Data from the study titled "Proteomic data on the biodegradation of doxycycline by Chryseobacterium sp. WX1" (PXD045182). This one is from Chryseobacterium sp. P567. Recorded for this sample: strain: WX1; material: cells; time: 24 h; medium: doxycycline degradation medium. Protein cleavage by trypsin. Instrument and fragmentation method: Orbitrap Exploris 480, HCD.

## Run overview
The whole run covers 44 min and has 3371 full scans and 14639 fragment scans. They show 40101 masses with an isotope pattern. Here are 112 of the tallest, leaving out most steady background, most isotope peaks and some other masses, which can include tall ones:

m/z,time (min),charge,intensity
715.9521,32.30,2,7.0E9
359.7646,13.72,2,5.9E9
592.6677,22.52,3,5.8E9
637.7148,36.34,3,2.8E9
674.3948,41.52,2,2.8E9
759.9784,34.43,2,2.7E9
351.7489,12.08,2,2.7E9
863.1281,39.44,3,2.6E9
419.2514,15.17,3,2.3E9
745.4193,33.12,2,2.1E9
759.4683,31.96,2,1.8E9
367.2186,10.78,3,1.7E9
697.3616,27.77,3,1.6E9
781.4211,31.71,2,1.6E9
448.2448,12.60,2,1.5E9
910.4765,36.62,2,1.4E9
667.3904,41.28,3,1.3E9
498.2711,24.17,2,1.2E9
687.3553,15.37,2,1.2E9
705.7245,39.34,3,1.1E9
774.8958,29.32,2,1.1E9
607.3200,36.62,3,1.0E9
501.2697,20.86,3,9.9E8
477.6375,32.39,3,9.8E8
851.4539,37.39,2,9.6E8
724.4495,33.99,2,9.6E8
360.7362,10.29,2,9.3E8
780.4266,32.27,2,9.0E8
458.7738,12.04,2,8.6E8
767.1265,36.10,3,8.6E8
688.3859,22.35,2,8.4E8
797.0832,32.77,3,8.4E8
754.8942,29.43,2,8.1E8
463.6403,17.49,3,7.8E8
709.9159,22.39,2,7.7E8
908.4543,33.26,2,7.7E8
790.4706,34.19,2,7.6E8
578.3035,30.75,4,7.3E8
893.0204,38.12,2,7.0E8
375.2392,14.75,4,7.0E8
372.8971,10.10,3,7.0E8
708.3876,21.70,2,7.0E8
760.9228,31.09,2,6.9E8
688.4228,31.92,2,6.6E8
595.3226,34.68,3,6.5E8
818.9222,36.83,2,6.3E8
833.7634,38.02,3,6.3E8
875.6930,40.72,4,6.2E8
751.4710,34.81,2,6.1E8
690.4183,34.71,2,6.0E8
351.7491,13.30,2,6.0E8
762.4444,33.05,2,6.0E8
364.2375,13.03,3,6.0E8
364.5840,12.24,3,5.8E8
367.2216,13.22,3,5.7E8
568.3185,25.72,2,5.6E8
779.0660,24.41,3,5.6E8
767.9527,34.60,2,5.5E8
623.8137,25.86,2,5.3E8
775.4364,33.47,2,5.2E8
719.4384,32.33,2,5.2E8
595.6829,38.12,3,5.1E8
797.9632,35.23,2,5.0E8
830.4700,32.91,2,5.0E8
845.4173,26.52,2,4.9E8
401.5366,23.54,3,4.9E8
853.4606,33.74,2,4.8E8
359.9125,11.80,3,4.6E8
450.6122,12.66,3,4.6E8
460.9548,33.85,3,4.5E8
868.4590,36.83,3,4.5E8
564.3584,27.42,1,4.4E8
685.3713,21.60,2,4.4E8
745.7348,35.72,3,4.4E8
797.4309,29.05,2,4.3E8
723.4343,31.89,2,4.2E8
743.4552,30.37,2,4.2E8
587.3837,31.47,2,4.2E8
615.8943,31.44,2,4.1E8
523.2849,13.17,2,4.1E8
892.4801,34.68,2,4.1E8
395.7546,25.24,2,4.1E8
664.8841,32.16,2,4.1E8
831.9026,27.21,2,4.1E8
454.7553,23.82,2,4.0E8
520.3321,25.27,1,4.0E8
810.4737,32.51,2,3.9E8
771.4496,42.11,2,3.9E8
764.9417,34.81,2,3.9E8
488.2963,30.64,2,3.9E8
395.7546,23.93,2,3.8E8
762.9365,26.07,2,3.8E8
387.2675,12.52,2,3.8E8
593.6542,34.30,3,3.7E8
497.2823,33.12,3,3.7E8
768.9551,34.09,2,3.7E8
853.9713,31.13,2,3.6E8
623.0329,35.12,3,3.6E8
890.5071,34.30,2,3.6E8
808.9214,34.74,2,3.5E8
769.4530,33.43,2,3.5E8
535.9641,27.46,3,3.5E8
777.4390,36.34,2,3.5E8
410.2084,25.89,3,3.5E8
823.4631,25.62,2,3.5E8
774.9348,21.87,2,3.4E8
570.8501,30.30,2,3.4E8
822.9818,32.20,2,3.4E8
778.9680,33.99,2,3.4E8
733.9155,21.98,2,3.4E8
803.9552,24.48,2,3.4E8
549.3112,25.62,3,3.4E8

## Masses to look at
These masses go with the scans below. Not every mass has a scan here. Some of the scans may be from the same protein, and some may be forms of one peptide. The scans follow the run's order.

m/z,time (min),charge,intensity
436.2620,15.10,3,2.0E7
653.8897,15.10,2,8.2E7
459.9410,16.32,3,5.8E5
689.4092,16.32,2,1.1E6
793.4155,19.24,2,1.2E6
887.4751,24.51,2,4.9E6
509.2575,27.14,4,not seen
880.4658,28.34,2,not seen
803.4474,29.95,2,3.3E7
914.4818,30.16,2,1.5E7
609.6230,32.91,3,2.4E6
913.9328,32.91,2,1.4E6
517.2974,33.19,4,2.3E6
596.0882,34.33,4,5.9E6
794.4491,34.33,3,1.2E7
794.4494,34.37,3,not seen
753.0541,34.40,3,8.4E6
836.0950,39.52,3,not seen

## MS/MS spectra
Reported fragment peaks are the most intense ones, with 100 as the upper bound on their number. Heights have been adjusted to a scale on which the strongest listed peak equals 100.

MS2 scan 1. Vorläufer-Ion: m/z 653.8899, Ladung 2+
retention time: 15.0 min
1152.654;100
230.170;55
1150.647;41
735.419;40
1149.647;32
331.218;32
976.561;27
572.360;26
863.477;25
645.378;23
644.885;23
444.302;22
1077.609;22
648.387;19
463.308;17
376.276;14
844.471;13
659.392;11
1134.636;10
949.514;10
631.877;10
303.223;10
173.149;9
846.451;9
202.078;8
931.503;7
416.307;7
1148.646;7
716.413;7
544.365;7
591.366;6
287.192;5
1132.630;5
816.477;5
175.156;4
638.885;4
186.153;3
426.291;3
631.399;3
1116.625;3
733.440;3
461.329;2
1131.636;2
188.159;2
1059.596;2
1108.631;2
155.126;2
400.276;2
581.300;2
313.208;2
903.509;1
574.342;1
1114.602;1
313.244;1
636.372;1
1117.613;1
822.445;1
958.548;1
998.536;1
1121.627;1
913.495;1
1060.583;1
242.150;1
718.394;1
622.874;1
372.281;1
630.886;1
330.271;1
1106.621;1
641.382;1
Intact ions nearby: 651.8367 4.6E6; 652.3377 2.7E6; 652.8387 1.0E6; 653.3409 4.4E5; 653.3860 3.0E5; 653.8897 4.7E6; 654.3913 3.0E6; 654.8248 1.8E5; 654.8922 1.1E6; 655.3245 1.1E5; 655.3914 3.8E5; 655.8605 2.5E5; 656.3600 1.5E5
Rank 1: (tmt)-TLQSGQSK(tmt)
Estimated confidence: 99%
Protein: DUF4295 domain-containing protein (EU348_05880, A0A411DK50, Chryseobacterium indologenes)
Assigned peaks:
tag ion: 230.170
int LQ: 242.150
a1: 303.223
b1: 331.218
y1: 376.276
a2: 416.307
b2-H2O: 426.291
b2: 444.302
y2: 463.308
a3: 544.365
b3: 572.360
y3-NH3: 574.342
y3: 591.366
a4: 631.399
b4-H2O: 641.382
prec-H2O^2: 644.885
prec-NH3^2: 645.378
y4: 648.387
b4: 659.392
b5: 716.413
y5-NH3: 718.394
y5: 735.419
a6: 816.477
b6: 844.471
y6-NH3: 846.451
y6: 863.477
a7: 903.509
b7-H2O: 913.495
b7: 931.503
y7-H2O: 958.548
y7: 976.561

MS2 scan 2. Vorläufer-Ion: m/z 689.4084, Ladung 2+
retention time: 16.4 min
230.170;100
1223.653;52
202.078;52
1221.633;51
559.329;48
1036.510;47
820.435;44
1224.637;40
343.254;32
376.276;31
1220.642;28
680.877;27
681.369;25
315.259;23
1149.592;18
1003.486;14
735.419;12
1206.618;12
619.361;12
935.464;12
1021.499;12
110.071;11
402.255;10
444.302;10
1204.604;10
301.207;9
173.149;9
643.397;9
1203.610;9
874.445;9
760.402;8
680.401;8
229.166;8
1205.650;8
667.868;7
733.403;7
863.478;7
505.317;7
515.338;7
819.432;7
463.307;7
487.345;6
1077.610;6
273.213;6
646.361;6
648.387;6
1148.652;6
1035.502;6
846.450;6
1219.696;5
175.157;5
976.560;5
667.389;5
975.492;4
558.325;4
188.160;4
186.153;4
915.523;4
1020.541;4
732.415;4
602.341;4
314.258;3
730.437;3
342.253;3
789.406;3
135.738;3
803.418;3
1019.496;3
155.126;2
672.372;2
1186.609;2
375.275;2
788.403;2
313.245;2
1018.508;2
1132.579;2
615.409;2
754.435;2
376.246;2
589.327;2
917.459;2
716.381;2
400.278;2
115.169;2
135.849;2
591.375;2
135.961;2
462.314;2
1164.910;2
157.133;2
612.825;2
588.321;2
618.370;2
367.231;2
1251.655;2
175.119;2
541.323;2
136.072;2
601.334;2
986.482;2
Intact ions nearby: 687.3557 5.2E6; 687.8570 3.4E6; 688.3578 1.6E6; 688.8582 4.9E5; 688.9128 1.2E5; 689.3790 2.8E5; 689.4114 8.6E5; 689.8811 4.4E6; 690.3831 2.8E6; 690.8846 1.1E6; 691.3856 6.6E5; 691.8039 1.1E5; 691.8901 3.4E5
Relative to scan 1, the neutral mass is about 71.04 Da heavier. Shared peaks include that scan's y1, y2, y4, y5, y6 and y7. Moved by the same mass: that scan's b1 to 402.255 (b2 here), b2 to 515.338 (b3 here), b3 to 643.397 (b4 here).
Rank 1: (tmt)-ATLQSGQSK(tmt)
Estimated confidence: 90%
Protein: DUF4295 domain-containing protein (EU348_05880, A0A411DK50, Chryseobacterium indologenes)
Assigned peaks:
tag ion: 230.170
a1: 273.213
b1: 301.207
y1: 376.276
b2: 402.255
y2: 463.307
a3: 487.345
b3: 515.338
b4: 643.397
y4: 648.387
prec-H2O^2: 680.401
y5: 735.419
y6-NH3: 846.450
y6: 863.478
y7: 976.560
y8: 1077.610

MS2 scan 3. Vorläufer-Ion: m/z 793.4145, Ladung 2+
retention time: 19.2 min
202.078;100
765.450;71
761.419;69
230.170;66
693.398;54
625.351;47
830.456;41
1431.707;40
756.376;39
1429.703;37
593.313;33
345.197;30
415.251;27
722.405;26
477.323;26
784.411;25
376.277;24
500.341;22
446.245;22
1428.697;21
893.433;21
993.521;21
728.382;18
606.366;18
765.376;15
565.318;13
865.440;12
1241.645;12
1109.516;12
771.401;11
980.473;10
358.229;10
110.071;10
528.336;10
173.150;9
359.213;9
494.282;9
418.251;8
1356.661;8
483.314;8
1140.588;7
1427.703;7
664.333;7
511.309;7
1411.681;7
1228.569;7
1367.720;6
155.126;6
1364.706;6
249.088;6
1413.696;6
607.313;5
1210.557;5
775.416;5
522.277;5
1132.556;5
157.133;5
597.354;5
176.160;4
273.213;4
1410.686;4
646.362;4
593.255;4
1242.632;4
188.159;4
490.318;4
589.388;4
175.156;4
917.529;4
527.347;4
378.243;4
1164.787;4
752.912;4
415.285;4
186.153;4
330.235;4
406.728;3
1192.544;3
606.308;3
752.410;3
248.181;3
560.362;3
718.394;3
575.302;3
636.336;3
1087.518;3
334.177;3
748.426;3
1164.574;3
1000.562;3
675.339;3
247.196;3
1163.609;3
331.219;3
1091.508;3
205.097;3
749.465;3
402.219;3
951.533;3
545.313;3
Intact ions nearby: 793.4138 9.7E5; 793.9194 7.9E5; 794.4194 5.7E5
Rank 1: (tmt)-DTFYHSETK(tmt)
Estimated confidence: 99%
Protein: Endonuclease/exonuclease/phosphatase family protein (EG352_17870, A0AAD0Z233, Chryseobacterium indologenes)
Assigned peaks:
immonium H: 110.071
tag ion: 230.170
b1: 345.197
y1: 376.277
y5-H2O^2: 406.728
a2: 418.251
b2: 446.245
y2: 477.323
a3: 565.318
b3-H2O: 575.302
b3: 593.313
y3: 606.366
y4: 693.398
a4: 728.382
b4: 756.376
prec-H2O^2: 784.411
y5: 830.456
a5: 865.440
b5: 893.433
b6: 980.473
y6: 993.521
b7-H2O: 1091.508
b7: 1109.516
y7: 1140.588
b8-H2O: 1192.544
b8: 1210.557
y8: 1241.645

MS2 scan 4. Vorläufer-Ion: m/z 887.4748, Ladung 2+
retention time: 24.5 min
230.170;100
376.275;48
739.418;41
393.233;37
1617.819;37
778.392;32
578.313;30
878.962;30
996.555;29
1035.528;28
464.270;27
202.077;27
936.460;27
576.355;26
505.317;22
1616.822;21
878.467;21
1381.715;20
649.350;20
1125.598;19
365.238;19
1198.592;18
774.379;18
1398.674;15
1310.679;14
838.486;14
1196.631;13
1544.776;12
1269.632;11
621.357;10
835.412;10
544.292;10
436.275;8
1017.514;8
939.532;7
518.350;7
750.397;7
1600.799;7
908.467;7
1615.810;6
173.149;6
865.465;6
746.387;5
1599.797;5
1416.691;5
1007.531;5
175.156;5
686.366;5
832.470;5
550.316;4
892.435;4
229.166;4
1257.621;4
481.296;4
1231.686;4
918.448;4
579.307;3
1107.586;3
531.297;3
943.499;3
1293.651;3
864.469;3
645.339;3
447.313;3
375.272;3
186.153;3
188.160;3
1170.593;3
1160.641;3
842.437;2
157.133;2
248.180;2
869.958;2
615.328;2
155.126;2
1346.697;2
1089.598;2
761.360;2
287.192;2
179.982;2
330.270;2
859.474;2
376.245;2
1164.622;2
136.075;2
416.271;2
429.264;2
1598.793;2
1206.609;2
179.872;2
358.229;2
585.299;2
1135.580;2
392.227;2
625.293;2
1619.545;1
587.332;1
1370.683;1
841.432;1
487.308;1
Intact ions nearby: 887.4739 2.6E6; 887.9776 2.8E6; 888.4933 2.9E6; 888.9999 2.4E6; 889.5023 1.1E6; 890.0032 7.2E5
Rank 1: (tmt)-YANAEGTVYAEK(tmt)
Estimated confidence: 99%
Protein: T9SS type A sorting domain-containing protein (EU348_08420, A0A411DLF4, Chryseobacterium indologenes)
Assigned peaks:
immonium Y: 136.075
tag ion: 230.170
a1: 365.238
y1: 376.275
b1: 393.233
a2: 436.275
b2: 464.270
y2-H2O: 487.308
y2: 505.317
a3: 550.316
y3: 576.355
b3: 578.313
a4: 621.357
b4: 649.350
y4: 739.418
a5: 750.397
b5-NH3: 761.360
b5: 778.392
b6: 835.412
y5: 838.486
prec-H2O^2: 878.467
prec-NH3^2: 878.962
a7: 908.467
b7-H2O: 918.448
b7: 936.460
y6: 939.532
y7: 996.555
a8: 1007.531
b8-H2O: 1017.514
b8: 1035.528
y8-H2O: 1107.586
y8: 1125.598
a9: 1170.593
y9: 1196.631
b9: 1198.592
b10: 1269.632
y10-NH3: 1293.651
y10: 1310.679
a11: 1370.683
y11: 1381.715
b11: 1398.674

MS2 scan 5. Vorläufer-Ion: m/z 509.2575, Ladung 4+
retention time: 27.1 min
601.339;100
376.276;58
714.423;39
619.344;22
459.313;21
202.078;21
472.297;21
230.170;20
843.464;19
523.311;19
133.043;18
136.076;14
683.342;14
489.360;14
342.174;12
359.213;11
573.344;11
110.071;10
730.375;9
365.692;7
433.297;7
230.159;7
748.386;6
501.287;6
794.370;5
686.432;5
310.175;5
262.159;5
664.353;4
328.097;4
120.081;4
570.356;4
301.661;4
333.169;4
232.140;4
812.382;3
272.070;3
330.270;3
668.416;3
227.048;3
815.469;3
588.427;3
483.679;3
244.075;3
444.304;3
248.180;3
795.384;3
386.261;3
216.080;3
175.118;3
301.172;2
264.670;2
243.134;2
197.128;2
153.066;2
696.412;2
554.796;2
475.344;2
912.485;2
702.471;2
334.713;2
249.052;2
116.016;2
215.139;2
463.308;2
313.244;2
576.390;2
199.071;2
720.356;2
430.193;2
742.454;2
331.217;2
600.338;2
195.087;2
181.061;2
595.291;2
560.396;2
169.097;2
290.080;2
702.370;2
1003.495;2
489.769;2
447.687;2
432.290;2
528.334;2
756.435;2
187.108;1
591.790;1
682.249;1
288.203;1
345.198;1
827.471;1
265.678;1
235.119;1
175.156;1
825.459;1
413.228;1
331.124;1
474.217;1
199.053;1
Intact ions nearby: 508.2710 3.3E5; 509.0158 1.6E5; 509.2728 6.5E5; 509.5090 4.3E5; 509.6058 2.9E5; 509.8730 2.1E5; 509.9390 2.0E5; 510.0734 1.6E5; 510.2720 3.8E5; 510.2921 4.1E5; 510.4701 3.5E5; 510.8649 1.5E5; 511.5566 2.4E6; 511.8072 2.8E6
Rank 1: (tmt)-GVDYMMGSHAWHGK(tmt)
Estimated confidence: 99%
Protein: Transketolase (EU348_15280, A0A411DQ28, Chryseobacterium indologenes)
Assigned peaks:
immonium H: 110.071
immonium Y: 136.076
tag ion: 230.170
y1: 376.276
b2: 386.261
y2: 433.297
b3: 501.287
y8^2: 554.796
y3: 570.356
b4: 664.353
y4: 756.435
b5: 795.384
y5: 827.471

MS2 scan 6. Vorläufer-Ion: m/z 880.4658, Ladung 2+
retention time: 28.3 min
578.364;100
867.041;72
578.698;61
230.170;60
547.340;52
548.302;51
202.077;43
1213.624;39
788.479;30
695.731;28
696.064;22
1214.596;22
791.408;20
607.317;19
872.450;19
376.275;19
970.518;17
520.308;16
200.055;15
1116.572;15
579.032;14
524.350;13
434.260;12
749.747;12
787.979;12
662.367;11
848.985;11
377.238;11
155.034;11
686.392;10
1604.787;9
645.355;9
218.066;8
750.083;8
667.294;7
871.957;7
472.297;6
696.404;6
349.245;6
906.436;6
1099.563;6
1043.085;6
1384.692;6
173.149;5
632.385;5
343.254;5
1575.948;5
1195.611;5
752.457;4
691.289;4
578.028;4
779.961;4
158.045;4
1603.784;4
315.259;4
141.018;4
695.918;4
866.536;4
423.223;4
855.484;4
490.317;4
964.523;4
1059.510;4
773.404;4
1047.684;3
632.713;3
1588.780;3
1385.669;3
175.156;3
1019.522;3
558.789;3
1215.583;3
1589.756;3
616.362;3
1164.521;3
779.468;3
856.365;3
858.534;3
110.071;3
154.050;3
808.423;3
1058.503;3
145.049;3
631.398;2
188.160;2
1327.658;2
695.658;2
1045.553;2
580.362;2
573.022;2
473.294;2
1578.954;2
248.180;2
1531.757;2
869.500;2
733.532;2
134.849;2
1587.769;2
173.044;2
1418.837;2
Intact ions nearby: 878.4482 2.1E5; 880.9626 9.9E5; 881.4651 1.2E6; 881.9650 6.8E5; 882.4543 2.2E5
Rank 1: (tmt)-FGNPPLDENGNK(tmt)
Estimated confidence: 90%
Protein: Succinate dehydrogenase cytochrome b subunit (EG352_09915, A0AAD0YVY4, Chryseobacterium indologenes)
Assigned peaks:
tag ion: 230.170
a1: 349.245
y1: 376.275
b1: 377.238
int PPLD: 423.223
b2: 434.260
y2-NH3: 473.294
y2: 490.317
a3: 520.308
y3: 547.340
b3: 548.302
b4: 645.355
y5-NH3: 773.404
b6: 855.484
prec-NH3^2: 871.957
b7: 970.518
b8: 1099.563

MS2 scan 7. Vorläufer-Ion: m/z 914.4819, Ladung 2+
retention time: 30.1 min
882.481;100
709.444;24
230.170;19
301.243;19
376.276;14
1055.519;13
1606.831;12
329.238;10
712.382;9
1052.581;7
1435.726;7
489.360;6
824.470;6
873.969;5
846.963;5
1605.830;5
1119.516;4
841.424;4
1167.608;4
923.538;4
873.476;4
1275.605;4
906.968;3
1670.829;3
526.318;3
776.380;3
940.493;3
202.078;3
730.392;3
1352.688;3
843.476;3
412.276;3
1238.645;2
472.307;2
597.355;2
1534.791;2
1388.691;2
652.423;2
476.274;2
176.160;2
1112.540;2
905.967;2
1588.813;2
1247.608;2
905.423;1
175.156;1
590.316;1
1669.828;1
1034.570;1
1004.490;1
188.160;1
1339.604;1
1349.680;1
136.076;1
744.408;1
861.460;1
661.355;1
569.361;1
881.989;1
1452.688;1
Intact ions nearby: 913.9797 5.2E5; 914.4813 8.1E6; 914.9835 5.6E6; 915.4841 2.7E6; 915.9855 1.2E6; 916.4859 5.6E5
Rank 1: (tmt)-VM(ox)NADEVDGYLK(tmt)
Estimated confidence: 99%
Protein: DUF4295 domain-containing protein (EU348_05880, A0A411DK50, Chryseobacterium indologenes)
Assigned peaks:
immonium Y: 136.076
tag ion: 230.170
a1: 301.243
b1: 329.238
y1: 376.276
b2-CH4SO: 412.276
b2: 476.274
y2: 489.360
b3-CH4SO: 526.318
b3: 590.316
b4-CH4SO: 597.355
y3: 652.423
b4: 661.355
y4: 709.444
b5-CH4SO: 712.382
b5: 776.380
y5: 824.470
b6-CH4SO: 841.424
prec-CH4SO^2: 882.481
b6: 905.423
prec-NH3^2: 905.967
y6: 923.538
b7-CH4SO: 940.493
b7: 1004.490
y7-H2O: 1034.570
y7: 1052.581
b8-CH4SO: 1055.519
b9-CH4SO: 1112.540
b8: 1119.516
y8: 1167.608
y9: 1238.645
b10-CH4SO: 1275.605
b10: 1339.604
y10: 1352.688
b11-CH4SO: 1388.691
y11-CH4SO: 1435.726
b11: 1452.688

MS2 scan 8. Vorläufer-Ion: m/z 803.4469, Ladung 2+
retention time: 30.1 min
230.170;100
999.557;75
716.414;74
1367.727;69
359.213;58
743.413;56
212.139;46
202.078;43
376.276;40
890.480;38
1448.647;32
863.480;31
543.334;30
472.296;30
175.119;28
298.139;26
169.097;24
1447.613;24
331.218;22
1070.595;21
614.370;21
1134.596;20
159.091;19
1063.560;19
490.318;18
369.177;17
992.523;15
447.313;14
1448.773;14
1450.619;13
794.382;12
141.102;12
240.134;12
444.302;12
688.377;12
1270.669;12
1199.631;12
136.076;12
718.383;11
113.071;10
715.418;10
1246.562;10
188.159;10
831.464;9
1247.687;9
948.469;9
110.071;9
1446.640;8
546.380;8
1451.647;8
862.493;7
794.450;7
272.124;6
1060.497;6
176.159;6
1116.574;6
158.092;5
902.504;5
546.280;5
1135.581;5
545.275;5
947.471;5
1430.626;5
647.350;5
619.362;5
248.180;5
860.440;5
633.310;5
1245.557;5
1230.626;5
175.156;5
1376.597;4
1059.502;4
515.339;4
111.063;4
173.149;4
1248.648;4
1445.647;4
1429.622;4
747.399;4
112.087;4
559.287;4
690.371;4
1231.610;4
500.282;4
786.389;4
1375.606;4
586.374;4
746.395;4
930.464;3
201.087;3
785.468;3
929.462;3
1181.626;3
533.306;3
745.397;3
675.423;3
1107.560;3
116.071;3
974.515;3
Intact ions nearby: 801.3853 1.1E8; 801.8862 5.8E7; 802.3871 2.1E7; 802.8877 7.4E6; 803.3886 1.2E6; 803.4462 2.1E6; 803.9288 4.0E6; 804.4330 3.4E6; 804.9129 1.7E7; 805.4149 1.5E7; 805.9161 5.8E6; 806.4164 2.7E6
Rank 1: (tmt)-EIAAEFPENK(tmt)
Estimated confidence: 99%
Protein: GTPase Obg (obgE, A0A1Z3VX98, Chryseobacterium indologenes)
Assigned peaks:
tag ion: 230.170
int AAE: 272.124
a1: 331.218
b1: 359.213
y1: 376.276
a2: 444.302
b2: 472.296
y2: 490.318
a3: 515.339
b3: 543.334
y8-NH3^2: 559.287
a4: 586.374
b4: 614.370
y3: 619.362
a5: 715.418
y4: 716.414
b5: 743.413
prec-H2O^2: 794.450
y5: 863.480
b6: 890.480
y6-H2O: 974.515
y6: 992.523
y7: 1063.560
b8: 1116.574
y8: 1134.596
b9: 1230.626
y9: 1247.687

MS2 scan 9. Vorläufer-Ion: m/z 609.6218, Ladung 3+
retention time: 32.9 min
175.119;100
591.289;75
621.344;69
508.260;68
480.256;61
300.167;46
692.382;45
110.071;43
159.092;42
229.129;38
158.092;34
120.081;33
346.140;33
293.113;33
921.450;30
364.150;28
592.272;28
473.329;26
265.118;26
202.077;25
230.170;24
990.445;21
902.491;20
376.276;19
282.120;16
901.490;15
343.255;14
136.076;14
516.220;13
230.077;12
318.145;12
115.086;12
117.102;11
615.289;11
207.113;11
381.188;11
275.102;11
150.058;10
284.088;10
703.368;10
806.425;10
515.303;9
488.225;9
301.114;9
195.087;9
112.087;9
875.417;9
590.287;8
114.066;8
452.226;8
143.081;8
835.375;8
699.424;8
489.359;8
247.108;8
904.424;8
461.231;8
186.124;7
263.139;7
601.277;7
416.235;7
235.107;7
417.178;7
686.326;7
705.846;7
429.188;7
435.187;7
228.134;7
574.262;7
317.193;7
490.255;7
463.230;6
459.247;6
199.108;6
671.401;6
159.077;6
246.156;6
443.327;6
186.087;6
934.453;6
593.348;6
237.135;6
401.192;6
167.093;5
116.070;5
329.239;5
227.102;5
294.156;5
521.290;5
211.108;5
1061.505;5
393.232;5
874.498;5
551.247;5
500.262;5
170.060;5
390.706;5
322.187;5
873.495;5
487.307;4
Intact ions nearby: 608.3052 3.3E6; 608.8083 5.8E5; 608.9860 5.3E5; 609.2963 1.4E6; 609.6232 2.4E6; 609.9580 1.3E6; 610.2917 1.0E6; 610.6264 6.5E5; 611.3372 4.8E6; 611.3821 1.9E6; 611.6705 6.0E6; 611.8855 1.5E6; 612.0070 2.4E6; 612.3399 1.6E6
Rank 1: (tmt)-YDIANDASFSGHVAM
Estimated confidence: 99%
Protein: TerD family protein (EU348_14705, A0A411DPV6, Chryseobacterium indologenes)
Assigned peaks:
immonium H: 110.071
immonium F: 120.081
immonium Y: 136.076
y1: 150.058
tag ion: 230.170
int SGH: 282.120
int GHV: 294.156
int AND: 301.114
int SGHV: 381.188
b1: 393.232
int FSGH: 429.188
b2-H2O: 490.255
b2: 508.260
a3: 593.348
y6: 601.277
b3: 621.344
b4: 692.382
b5: 806.425
y8: 835.375
b6-NH3: 904.424
b6: 921.450
b8-H2O: 1061.505

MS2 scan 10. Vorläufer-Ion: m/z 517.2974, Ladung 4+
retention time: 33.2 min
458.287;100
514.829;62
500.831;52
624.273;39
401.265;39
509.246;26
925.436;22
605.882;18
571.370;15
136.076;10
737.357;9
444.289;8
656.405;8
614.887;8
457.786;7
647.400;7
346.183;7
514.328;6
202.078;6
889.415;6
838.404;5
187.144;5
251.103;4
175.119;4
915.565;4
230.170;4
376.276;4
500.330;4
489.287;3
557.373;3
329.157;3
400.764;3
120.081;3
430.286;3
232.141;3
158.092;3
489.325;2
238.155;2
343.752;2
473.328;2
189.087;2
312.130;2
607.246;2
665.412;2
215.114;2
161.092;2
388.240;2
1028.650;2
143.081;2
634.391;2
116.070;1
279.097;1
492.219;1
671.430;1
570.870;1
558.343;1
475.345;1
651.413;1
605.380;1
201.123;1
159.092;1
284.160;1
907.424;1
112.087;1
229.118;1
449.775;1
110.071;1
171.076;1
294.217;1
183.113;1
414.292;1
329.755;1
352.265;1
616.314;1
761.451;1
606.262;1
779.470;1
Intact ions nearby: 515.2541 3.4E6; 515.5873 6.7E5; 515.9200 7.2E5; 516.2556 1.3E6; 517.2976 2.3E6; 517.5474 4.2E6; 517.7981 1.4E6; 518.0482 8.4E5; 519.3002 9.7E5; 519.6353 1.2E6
Rank 1: (tmt)-K(tmt)VDNIISTIDYNGR
Estimated confidence: 99%
Protein: Transketolase (EU348_15280, A0A411DQ28, Chryseobacterium indologenes)
Assigned peaks:
immonium R-NH3: 112.087
immonium Y: 136.076
y1-NH3: 158.092
int ST-CO: 161.092
int ST-H2O: 171.076
y1: 175.119
int IS-H2O: 183.113
int ST: 189.087
int IS: 201.123
y2-NH3: 215.114
int ID: 229.118
tag ion: 230.170
y2: 232.141
int DY-CO: 251.103
int DY: 279.097
b1^2: 294.217
y3-NH3: 329.157
b2^2: 343.752
y3: 346.183
b3^2: 401.265
b4-NH3^2: 449.775
b4^2: 458.287
y4-NH3: 492.219
y4: 509.246
b5^2: 514.829
b6^2: 571.370
b7-H2O^2: 605.882
y5-H2O: 606.262
y5-NH3: 607.246
b7^2: 614.887
y5: 624.273
b8-H2O^2: 656.405
b8^2: 665.412
y6: 737.357
b10^2: 779.470
y7: 838.404
y8-H2O: 907.424
b4: 915.565
y8: 925.436
b5: 1028.650

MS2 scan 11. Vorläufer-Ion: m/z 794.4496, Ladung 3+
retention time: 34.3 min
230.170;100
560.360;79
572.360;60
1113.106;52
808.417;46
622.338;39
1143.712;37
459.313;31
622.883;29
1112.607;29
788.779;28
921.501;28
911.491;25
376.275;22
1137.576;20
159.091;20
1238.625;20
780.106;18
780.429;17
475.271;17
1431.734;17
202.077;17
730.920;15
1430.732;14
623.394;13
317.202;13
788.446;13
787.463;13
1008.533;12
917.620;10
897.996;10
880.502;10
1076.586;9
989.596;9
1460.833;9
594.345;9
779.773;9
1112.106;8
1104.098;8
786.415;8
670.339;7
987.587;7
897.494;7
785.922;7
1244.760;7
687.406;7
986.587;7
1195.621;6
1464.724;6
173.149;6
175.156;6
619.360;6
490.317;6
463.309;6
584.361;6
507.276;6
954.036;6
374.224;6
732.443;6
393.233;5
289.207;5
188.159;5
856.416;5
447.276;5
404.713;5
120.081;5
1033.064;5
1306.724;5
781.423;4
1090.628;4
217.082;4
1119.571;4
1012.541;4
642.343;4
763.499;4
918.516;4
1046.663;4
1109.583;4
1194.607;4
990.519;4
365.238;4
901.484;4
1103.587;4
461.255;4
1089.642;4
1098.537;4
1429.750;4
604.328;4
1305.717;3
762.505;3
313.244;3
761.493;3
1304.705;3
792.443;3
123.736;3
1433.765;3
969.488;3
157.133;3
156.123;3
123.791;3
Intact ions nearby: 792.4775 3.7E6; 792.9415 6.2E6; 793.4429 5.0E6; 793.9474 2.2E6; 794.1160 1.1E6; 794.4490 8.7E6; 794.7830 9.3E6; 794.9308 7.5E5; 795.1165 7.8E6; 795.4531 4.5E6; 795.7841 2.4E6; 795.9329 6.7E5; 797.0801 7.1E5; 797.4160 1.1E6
Rank 1: (tmt)-SGTFWLSETPEK(tmt)PSK(tmt)
Estimated confidence: 99%
Protein: Endonuclease/exonuclease/phosphatase family protein (EG352_17870, A0AAD0Z233, Chryseobacterium indologenes)
Assigned peaks:
immonium F: 120.081
immonium W: 159.091
int SE: 217.082
tag ion: 230.170
a1: 289.207
b1: 317.202
b2: 374.224
y1: 376.275
a3: 447.276
y4^2: 459.313
y2: 463.309
b3: 475.271
y3: 560.360
y6^2: 572.360
int PEK(tmt): 584.361
a4: 594.345
b4-H2O: 604.328
b4: 622.338
y7^2: 622.883
y8^2: 687.406
y9^2: 730.920
y10^2: 787.463
prec-H2O^3: 788.446
prec-NH3^3: 788.779
b5: 808.417
y11^2: 880.502
b12^2: 911.491
y4: 917.620
b6: 921.501
y12^2: 954.036
b7-H2O: 990.519
b7: 1008.533
y14^2: 1033.064
y5: 1046.663
a8: 1109.583
b8-H2O: 1119.571
b8: 1137.576
y6: 1143.712
b9: 1238.625
y7: 1244.760
y9: 1460.833
b11: 1464.724

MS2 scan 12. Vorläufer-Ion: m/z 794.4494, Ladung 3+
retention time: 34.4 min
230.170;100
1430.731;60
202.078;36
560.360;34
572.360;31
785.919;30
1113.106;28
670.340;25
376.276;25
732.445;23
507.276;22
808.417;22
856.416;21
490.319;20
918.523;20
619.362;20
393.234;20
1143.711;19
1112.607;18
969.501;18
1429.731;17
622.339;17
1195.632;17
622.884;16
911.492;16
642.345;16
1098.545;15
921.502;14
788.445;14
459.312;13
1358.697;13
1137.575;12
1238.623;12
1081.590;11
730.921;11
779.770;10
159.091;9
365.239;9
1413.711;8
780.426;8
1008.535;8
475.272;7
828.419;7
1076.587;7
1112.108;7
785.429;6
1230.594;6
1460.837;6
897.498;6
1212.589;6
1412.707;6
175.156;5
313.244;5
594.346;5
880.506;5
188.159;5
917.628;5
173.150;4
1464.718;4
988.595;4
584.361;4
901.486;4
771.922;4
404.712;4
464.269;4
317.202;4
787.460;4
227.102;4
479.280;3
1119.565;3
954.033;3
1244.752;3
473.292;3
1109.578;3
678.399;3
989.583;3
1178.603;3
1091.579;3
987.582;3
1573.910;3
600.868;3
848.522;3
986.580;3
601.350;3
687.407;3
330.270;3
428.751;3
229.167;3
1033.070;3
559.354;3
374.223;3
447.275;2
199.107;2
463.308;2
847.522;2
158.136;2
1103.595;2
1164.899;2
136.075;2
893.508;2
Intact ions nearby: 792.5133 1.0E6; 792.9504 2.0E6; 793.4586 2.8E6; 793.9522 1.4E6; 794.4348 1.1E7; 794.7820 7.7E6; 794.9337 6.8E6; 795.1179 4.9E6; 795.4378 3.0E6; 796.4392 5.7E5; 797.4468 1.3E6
The same precursor as scan 11 and at about the same time. The peaks in common include scan 11's y7^2, y8^2, y9, y9^2, y10^2, y11^2, y12^2 and y14^2.
Rank 1: (tmt)-SGTFWLSETPEK(tmt)PSK(tmt)
Estimated confidence: 99%
Protein: Endonuclease/exonuclease/phosphatase family protein (EG352_17870, A0AAD0Z233, Chryseobacterium indologenes)
Assigned peaks:
immonium W: 159.091
tag ion: 230.170
b1: 317.202
b2: 374.223
y1: 376.276
a3: 447.275
y4^2: 459.312
y2: 463.308
b3: 475.272
y3: 560.360
y6^2: 572.360
int PEK(tmt): 584.361
a4: 594.346
b4: 622.339
y7^2: 622.884
y8-H2O^2: 678.399
y8^2: 687.407
y9^2: 730.921
a5: 780.426
y10^2: 787.460
prec-H2O^3: 788.445
b5: 808.417
y11^2: 880.506
a6: 893.508
b12^2: 911.492
b6: 921.502
y12^2: 954.033
b7: 1008.535
y14^2: 1033.070
a8: 1109.578
b8-H2O: 1119.565
b8: 1137.575
y6: 1143.711
b9: 1238.623
y7: 1244.752
y9: 1460.837
b11: 1464.718
y10: 1573.910

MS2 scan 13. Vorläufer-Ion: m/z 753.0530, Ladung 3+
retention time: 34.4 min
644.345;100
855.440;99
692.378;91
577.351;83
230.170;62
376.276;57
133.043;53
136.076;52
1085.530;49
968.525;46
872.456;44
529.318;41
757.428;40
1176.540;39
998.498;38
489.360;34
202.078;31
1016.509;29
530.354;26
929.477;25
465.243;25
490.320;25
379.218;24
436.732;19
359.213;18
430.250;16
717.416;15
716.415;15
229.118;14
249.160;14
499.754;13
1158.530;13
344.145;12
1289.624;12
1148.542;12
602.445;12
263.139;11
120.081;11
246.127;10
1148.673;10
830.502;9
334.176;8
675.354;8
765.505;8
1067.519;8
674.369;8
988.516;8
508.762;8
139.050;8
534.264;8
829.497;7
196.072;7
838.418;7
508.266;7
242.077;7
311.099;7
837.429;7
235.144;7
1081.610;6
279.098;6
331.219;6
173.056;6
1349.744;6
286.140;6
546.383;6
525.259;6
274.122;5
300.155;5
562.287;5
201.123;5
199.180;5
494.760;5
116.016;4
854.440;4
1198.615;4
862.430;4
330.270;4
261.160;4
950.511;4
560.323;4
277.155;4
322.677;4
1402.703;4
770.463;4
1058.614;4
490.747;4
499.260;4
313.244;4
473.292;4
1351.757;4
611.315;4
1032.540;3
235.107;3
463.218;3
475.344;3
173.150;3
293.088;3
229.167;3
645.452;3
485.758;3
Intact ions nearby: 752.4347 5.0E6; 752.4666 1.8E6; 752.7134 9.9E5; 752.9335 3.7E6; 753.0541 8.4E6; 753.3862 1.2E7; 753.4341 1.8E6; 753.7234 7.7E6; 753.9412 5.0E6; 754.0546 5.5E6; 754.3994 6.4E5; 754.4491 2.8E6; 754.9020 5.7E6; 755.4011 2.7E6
Rank 1: (tmt)-EAVDLDGSC(cam)ILYDSNK(tmt)
Estimated confidence: 99%
Protein: TerD family protein (EU348_14705, A0A411DPV6, Chryseobacterium indologenes)
Assigned peaks:
immonium C(cam): 133.043
immonium Y: 136.076
int DG: 173.056
int DL-CO: 201.123
int DL: 229.118
tag ion: 230.170
int C(cam)I-CO: 246.127
int LY-CO: 249.160
int C(cam)I: 274.122
int LY: 277.155
int YD: 279.098
int AVD: 286.140
a1: 331.219
int DLD: 344.145
b1: 359.213
y1: 376.276
b2: 430.250
y2-NH3: 473.292
y2: 490.320
b3: 529.318
y3-NH3: 560.323
y3: 577.351
b4: 644.345
y4-H2O: 674.369
y4-NH3: 675.354
y4: 692.378
b5: 757.428
y5-H2O: 837.429
y5-NH3: 838.418
b6-H2O: 854.440
y5: 855.440
b6: 872.456
b7: 929.477
y6-H2O: 950.511
y6: 968.525
a8: 988.516
b8-H2O: 998.498
b8: 1016.509
y7: 1081.610
a9: 1148.542
b9-H2O: 1158.530
b9: 1176.540
b10: 1289.624
b11: 1402.703
Apparently also in the isolation window: (tmt)-EPFMQVAVK(tmt) (2+), giving y2 475.344, y3 546.383, y4 645.452, b5 862.430, b7 1032.540, y8 1148.673

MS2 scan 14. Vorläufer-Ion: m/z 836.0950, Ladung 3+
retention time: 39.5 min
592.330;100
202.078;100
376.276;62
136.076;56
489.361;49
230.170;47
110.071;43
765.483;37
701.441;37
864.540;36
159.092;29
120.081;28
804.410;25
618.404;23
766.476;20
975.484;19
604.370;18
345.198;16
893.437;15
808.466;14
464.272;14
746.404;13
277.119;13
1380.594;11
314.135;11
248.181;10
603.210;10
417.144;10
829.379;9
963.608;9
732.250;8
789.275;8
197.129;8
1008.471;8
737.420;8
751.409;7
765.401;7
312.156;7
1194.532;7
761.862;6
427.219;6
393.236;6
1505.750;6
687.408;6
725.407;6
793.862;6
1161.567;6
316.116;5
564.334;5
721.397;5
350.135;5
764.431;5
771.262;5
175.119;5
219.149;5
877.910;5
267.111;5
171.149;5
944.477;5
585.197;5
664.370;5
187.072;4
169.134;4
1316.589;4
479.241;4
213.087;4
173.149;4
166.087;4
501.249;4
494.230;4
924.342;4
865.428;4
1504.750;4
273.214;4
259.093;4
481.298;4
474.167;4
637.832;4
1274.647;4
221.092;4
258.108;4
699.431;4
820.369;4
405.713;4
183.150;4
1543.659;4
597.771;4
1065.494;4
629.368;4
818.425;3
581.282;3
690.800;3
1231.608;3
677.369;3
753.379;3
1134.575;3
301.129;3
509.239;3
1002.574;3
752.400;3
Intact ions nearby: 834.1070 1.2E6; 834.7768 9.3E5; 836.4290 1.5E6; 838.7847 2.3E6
Rank 1: (tmt)-YAQPGM(ox)DGQ(deam)EGYVVFELK(tmt)
Estimated confidence: 90%
Protein: GTPase Obg (obgE, A0A1Z3VX98, Chryseobacterium indologenes)
Assigned peaks:
immonium F: 120.081
immonium Y: 136.076
int GQ(deam): 187.072
int GY: 221.092
tag ion: 230.170
int Q(deam)E: 259.093
int FE: 277.119
int GQ(deam)E: 316.116
int EGY: 350.135
y1: 376.276
b1: 393.236
int PGM(ox)D: 417.144
b2: 464.272
int PGM(ox)DG: 474.167
y2: 489.361
a3: 564.334
b3: 592.330
int PGM(ox)DGQ(deam): 603.210
y3: 618.404
y10^2: 721.397
b5: 746.404
y5: 864.540
b6: 893.437
y6: 963.608
b7: 1008.471
b8: 1065.494
b9: 1194.532
b11: 1380.594
b12: 1543.659

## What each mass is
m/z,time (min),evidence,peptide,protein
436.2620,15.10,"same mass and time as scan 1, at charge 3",(tmt)-TLQSGQSK(tmt),DUF4295 domain-containing protein (A0A411DK50)
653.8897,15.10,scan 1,(tmt)-TLQSGQSK(tmt),DUF4295 domain-containing protein (A0A411DK50)
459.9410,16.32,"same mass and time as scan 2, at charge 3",(tmt)-ATLQSGQSK(tmt),DUF4295 domain-containing protein (A0A411DK50)
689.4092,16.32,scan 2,(tmt)-ATLQSGQSK(tmt),DUF4295 domain-containing protein (A0A411DK50)
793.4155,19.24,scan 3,(tmt)-DTFYHSETK(tmt),Endonuclease/exonuclease/phosphatase family protein (A0AAD0Z233)
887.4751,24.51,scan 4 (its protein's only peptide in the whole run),(tmt)-YANAEGTVYAEK(tmt),T9SS type A sorting domain-containing protein (A0A411DLF4) (rests on one peptide)
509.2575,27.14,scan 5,(tmt)-GVDYMMGSHAWHGK(tmt),Transketolase (A0A411DQ28)
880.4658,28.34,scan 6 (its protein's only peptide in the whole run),(tmt)-FGNPPLDENGNK(tmt),Succinate dehydrogenase cytochrome b subunit (A0AAD0YVY4) (rests on one peptide)
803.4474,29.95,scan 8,(tmt)-EIAAEFPENK(tmt),obgE
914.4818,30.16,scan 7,(tmt)-VM(ox)NADEVDGYLK(tmt),DUF4295 domain-containing protein (A0A411DK50)
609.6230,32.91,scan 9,(tmt)-YDIANDASFSGHVAM,TerD family protein (A0A411DPV6)
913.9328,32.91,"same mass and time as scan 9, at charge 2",(tmt)-YDIANDASFSGHVAM,TerD family protein (A0A411DPV6)
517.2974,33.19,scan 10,(tmt)-K(tmt)VDNIISTIDYNGR,Transketolase (A0A411DQ28)
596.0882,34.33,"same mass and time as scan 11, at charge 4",(tmt)-SGTFWLSETPEK(tmt)PSK(tmt),Endonuclease/exonuclease/phosphatase family protein (A0AAD0Z233)
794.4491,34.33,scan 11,(tmt)-SGTFWLSETPEK(tmt)PSK(tmt),Endonuclease/exonuclease/phosphatase family protein (A0AAD0Z233)
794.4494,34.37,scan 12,(tmt)-SGTFWLSETPEK(tmt)PSK(tmt),Endonuclease/exonuclease/phosphatase family protein (A0AAD0Z233)
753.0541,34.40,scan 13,(tmt)-EAVDLDGSC(cam)ILYDSNK(tmt),TerD family protein (A0A411DPV6)
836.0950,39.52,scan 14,(tmt)-YAQPGM(ox)DGQ(deam)EGYVVFELK(tmt),obgE

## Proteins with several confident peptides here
- Scans 1, 2 and 7: 3 peptides of DUF4295 domain-containing protein (EU348_05880, A0A411DK50, Chryseobacterium indologenes). These scans cover residues 7-15 and 38-49 of its 50 residues.
- Scans 3, 11 and 12: 2 peptides of Endonuclease/exonuclease/phosphatase family protein (EG352_17870, A0AAD0Z233, Chryseobacterium indologenes). These scans cover residues 110-124 and 208-216 of its 275 residues.
- Scans 5 and 10: 2 peptides of Transketolase (EU348_15280, A0A411DQ28, Chryseobacterium indologenes). These scans cover residues 169-182 and 248-261 of its 283 residues.
- Scans 8 and 14: 2 peptides of GTPase Obg (obgE, A0A1Z3VX98, Chryseobacterium indologenes). These scans cover residues 140-157 and 292-301 of its 327 residues.
- Scans 9 and 13: 2 peptides of TerD family protein (EU348_14705, A0A411DPV6, Chryseobacterium indologenes). These scans cover residues 44-59 and 150-164 of its 202 residues.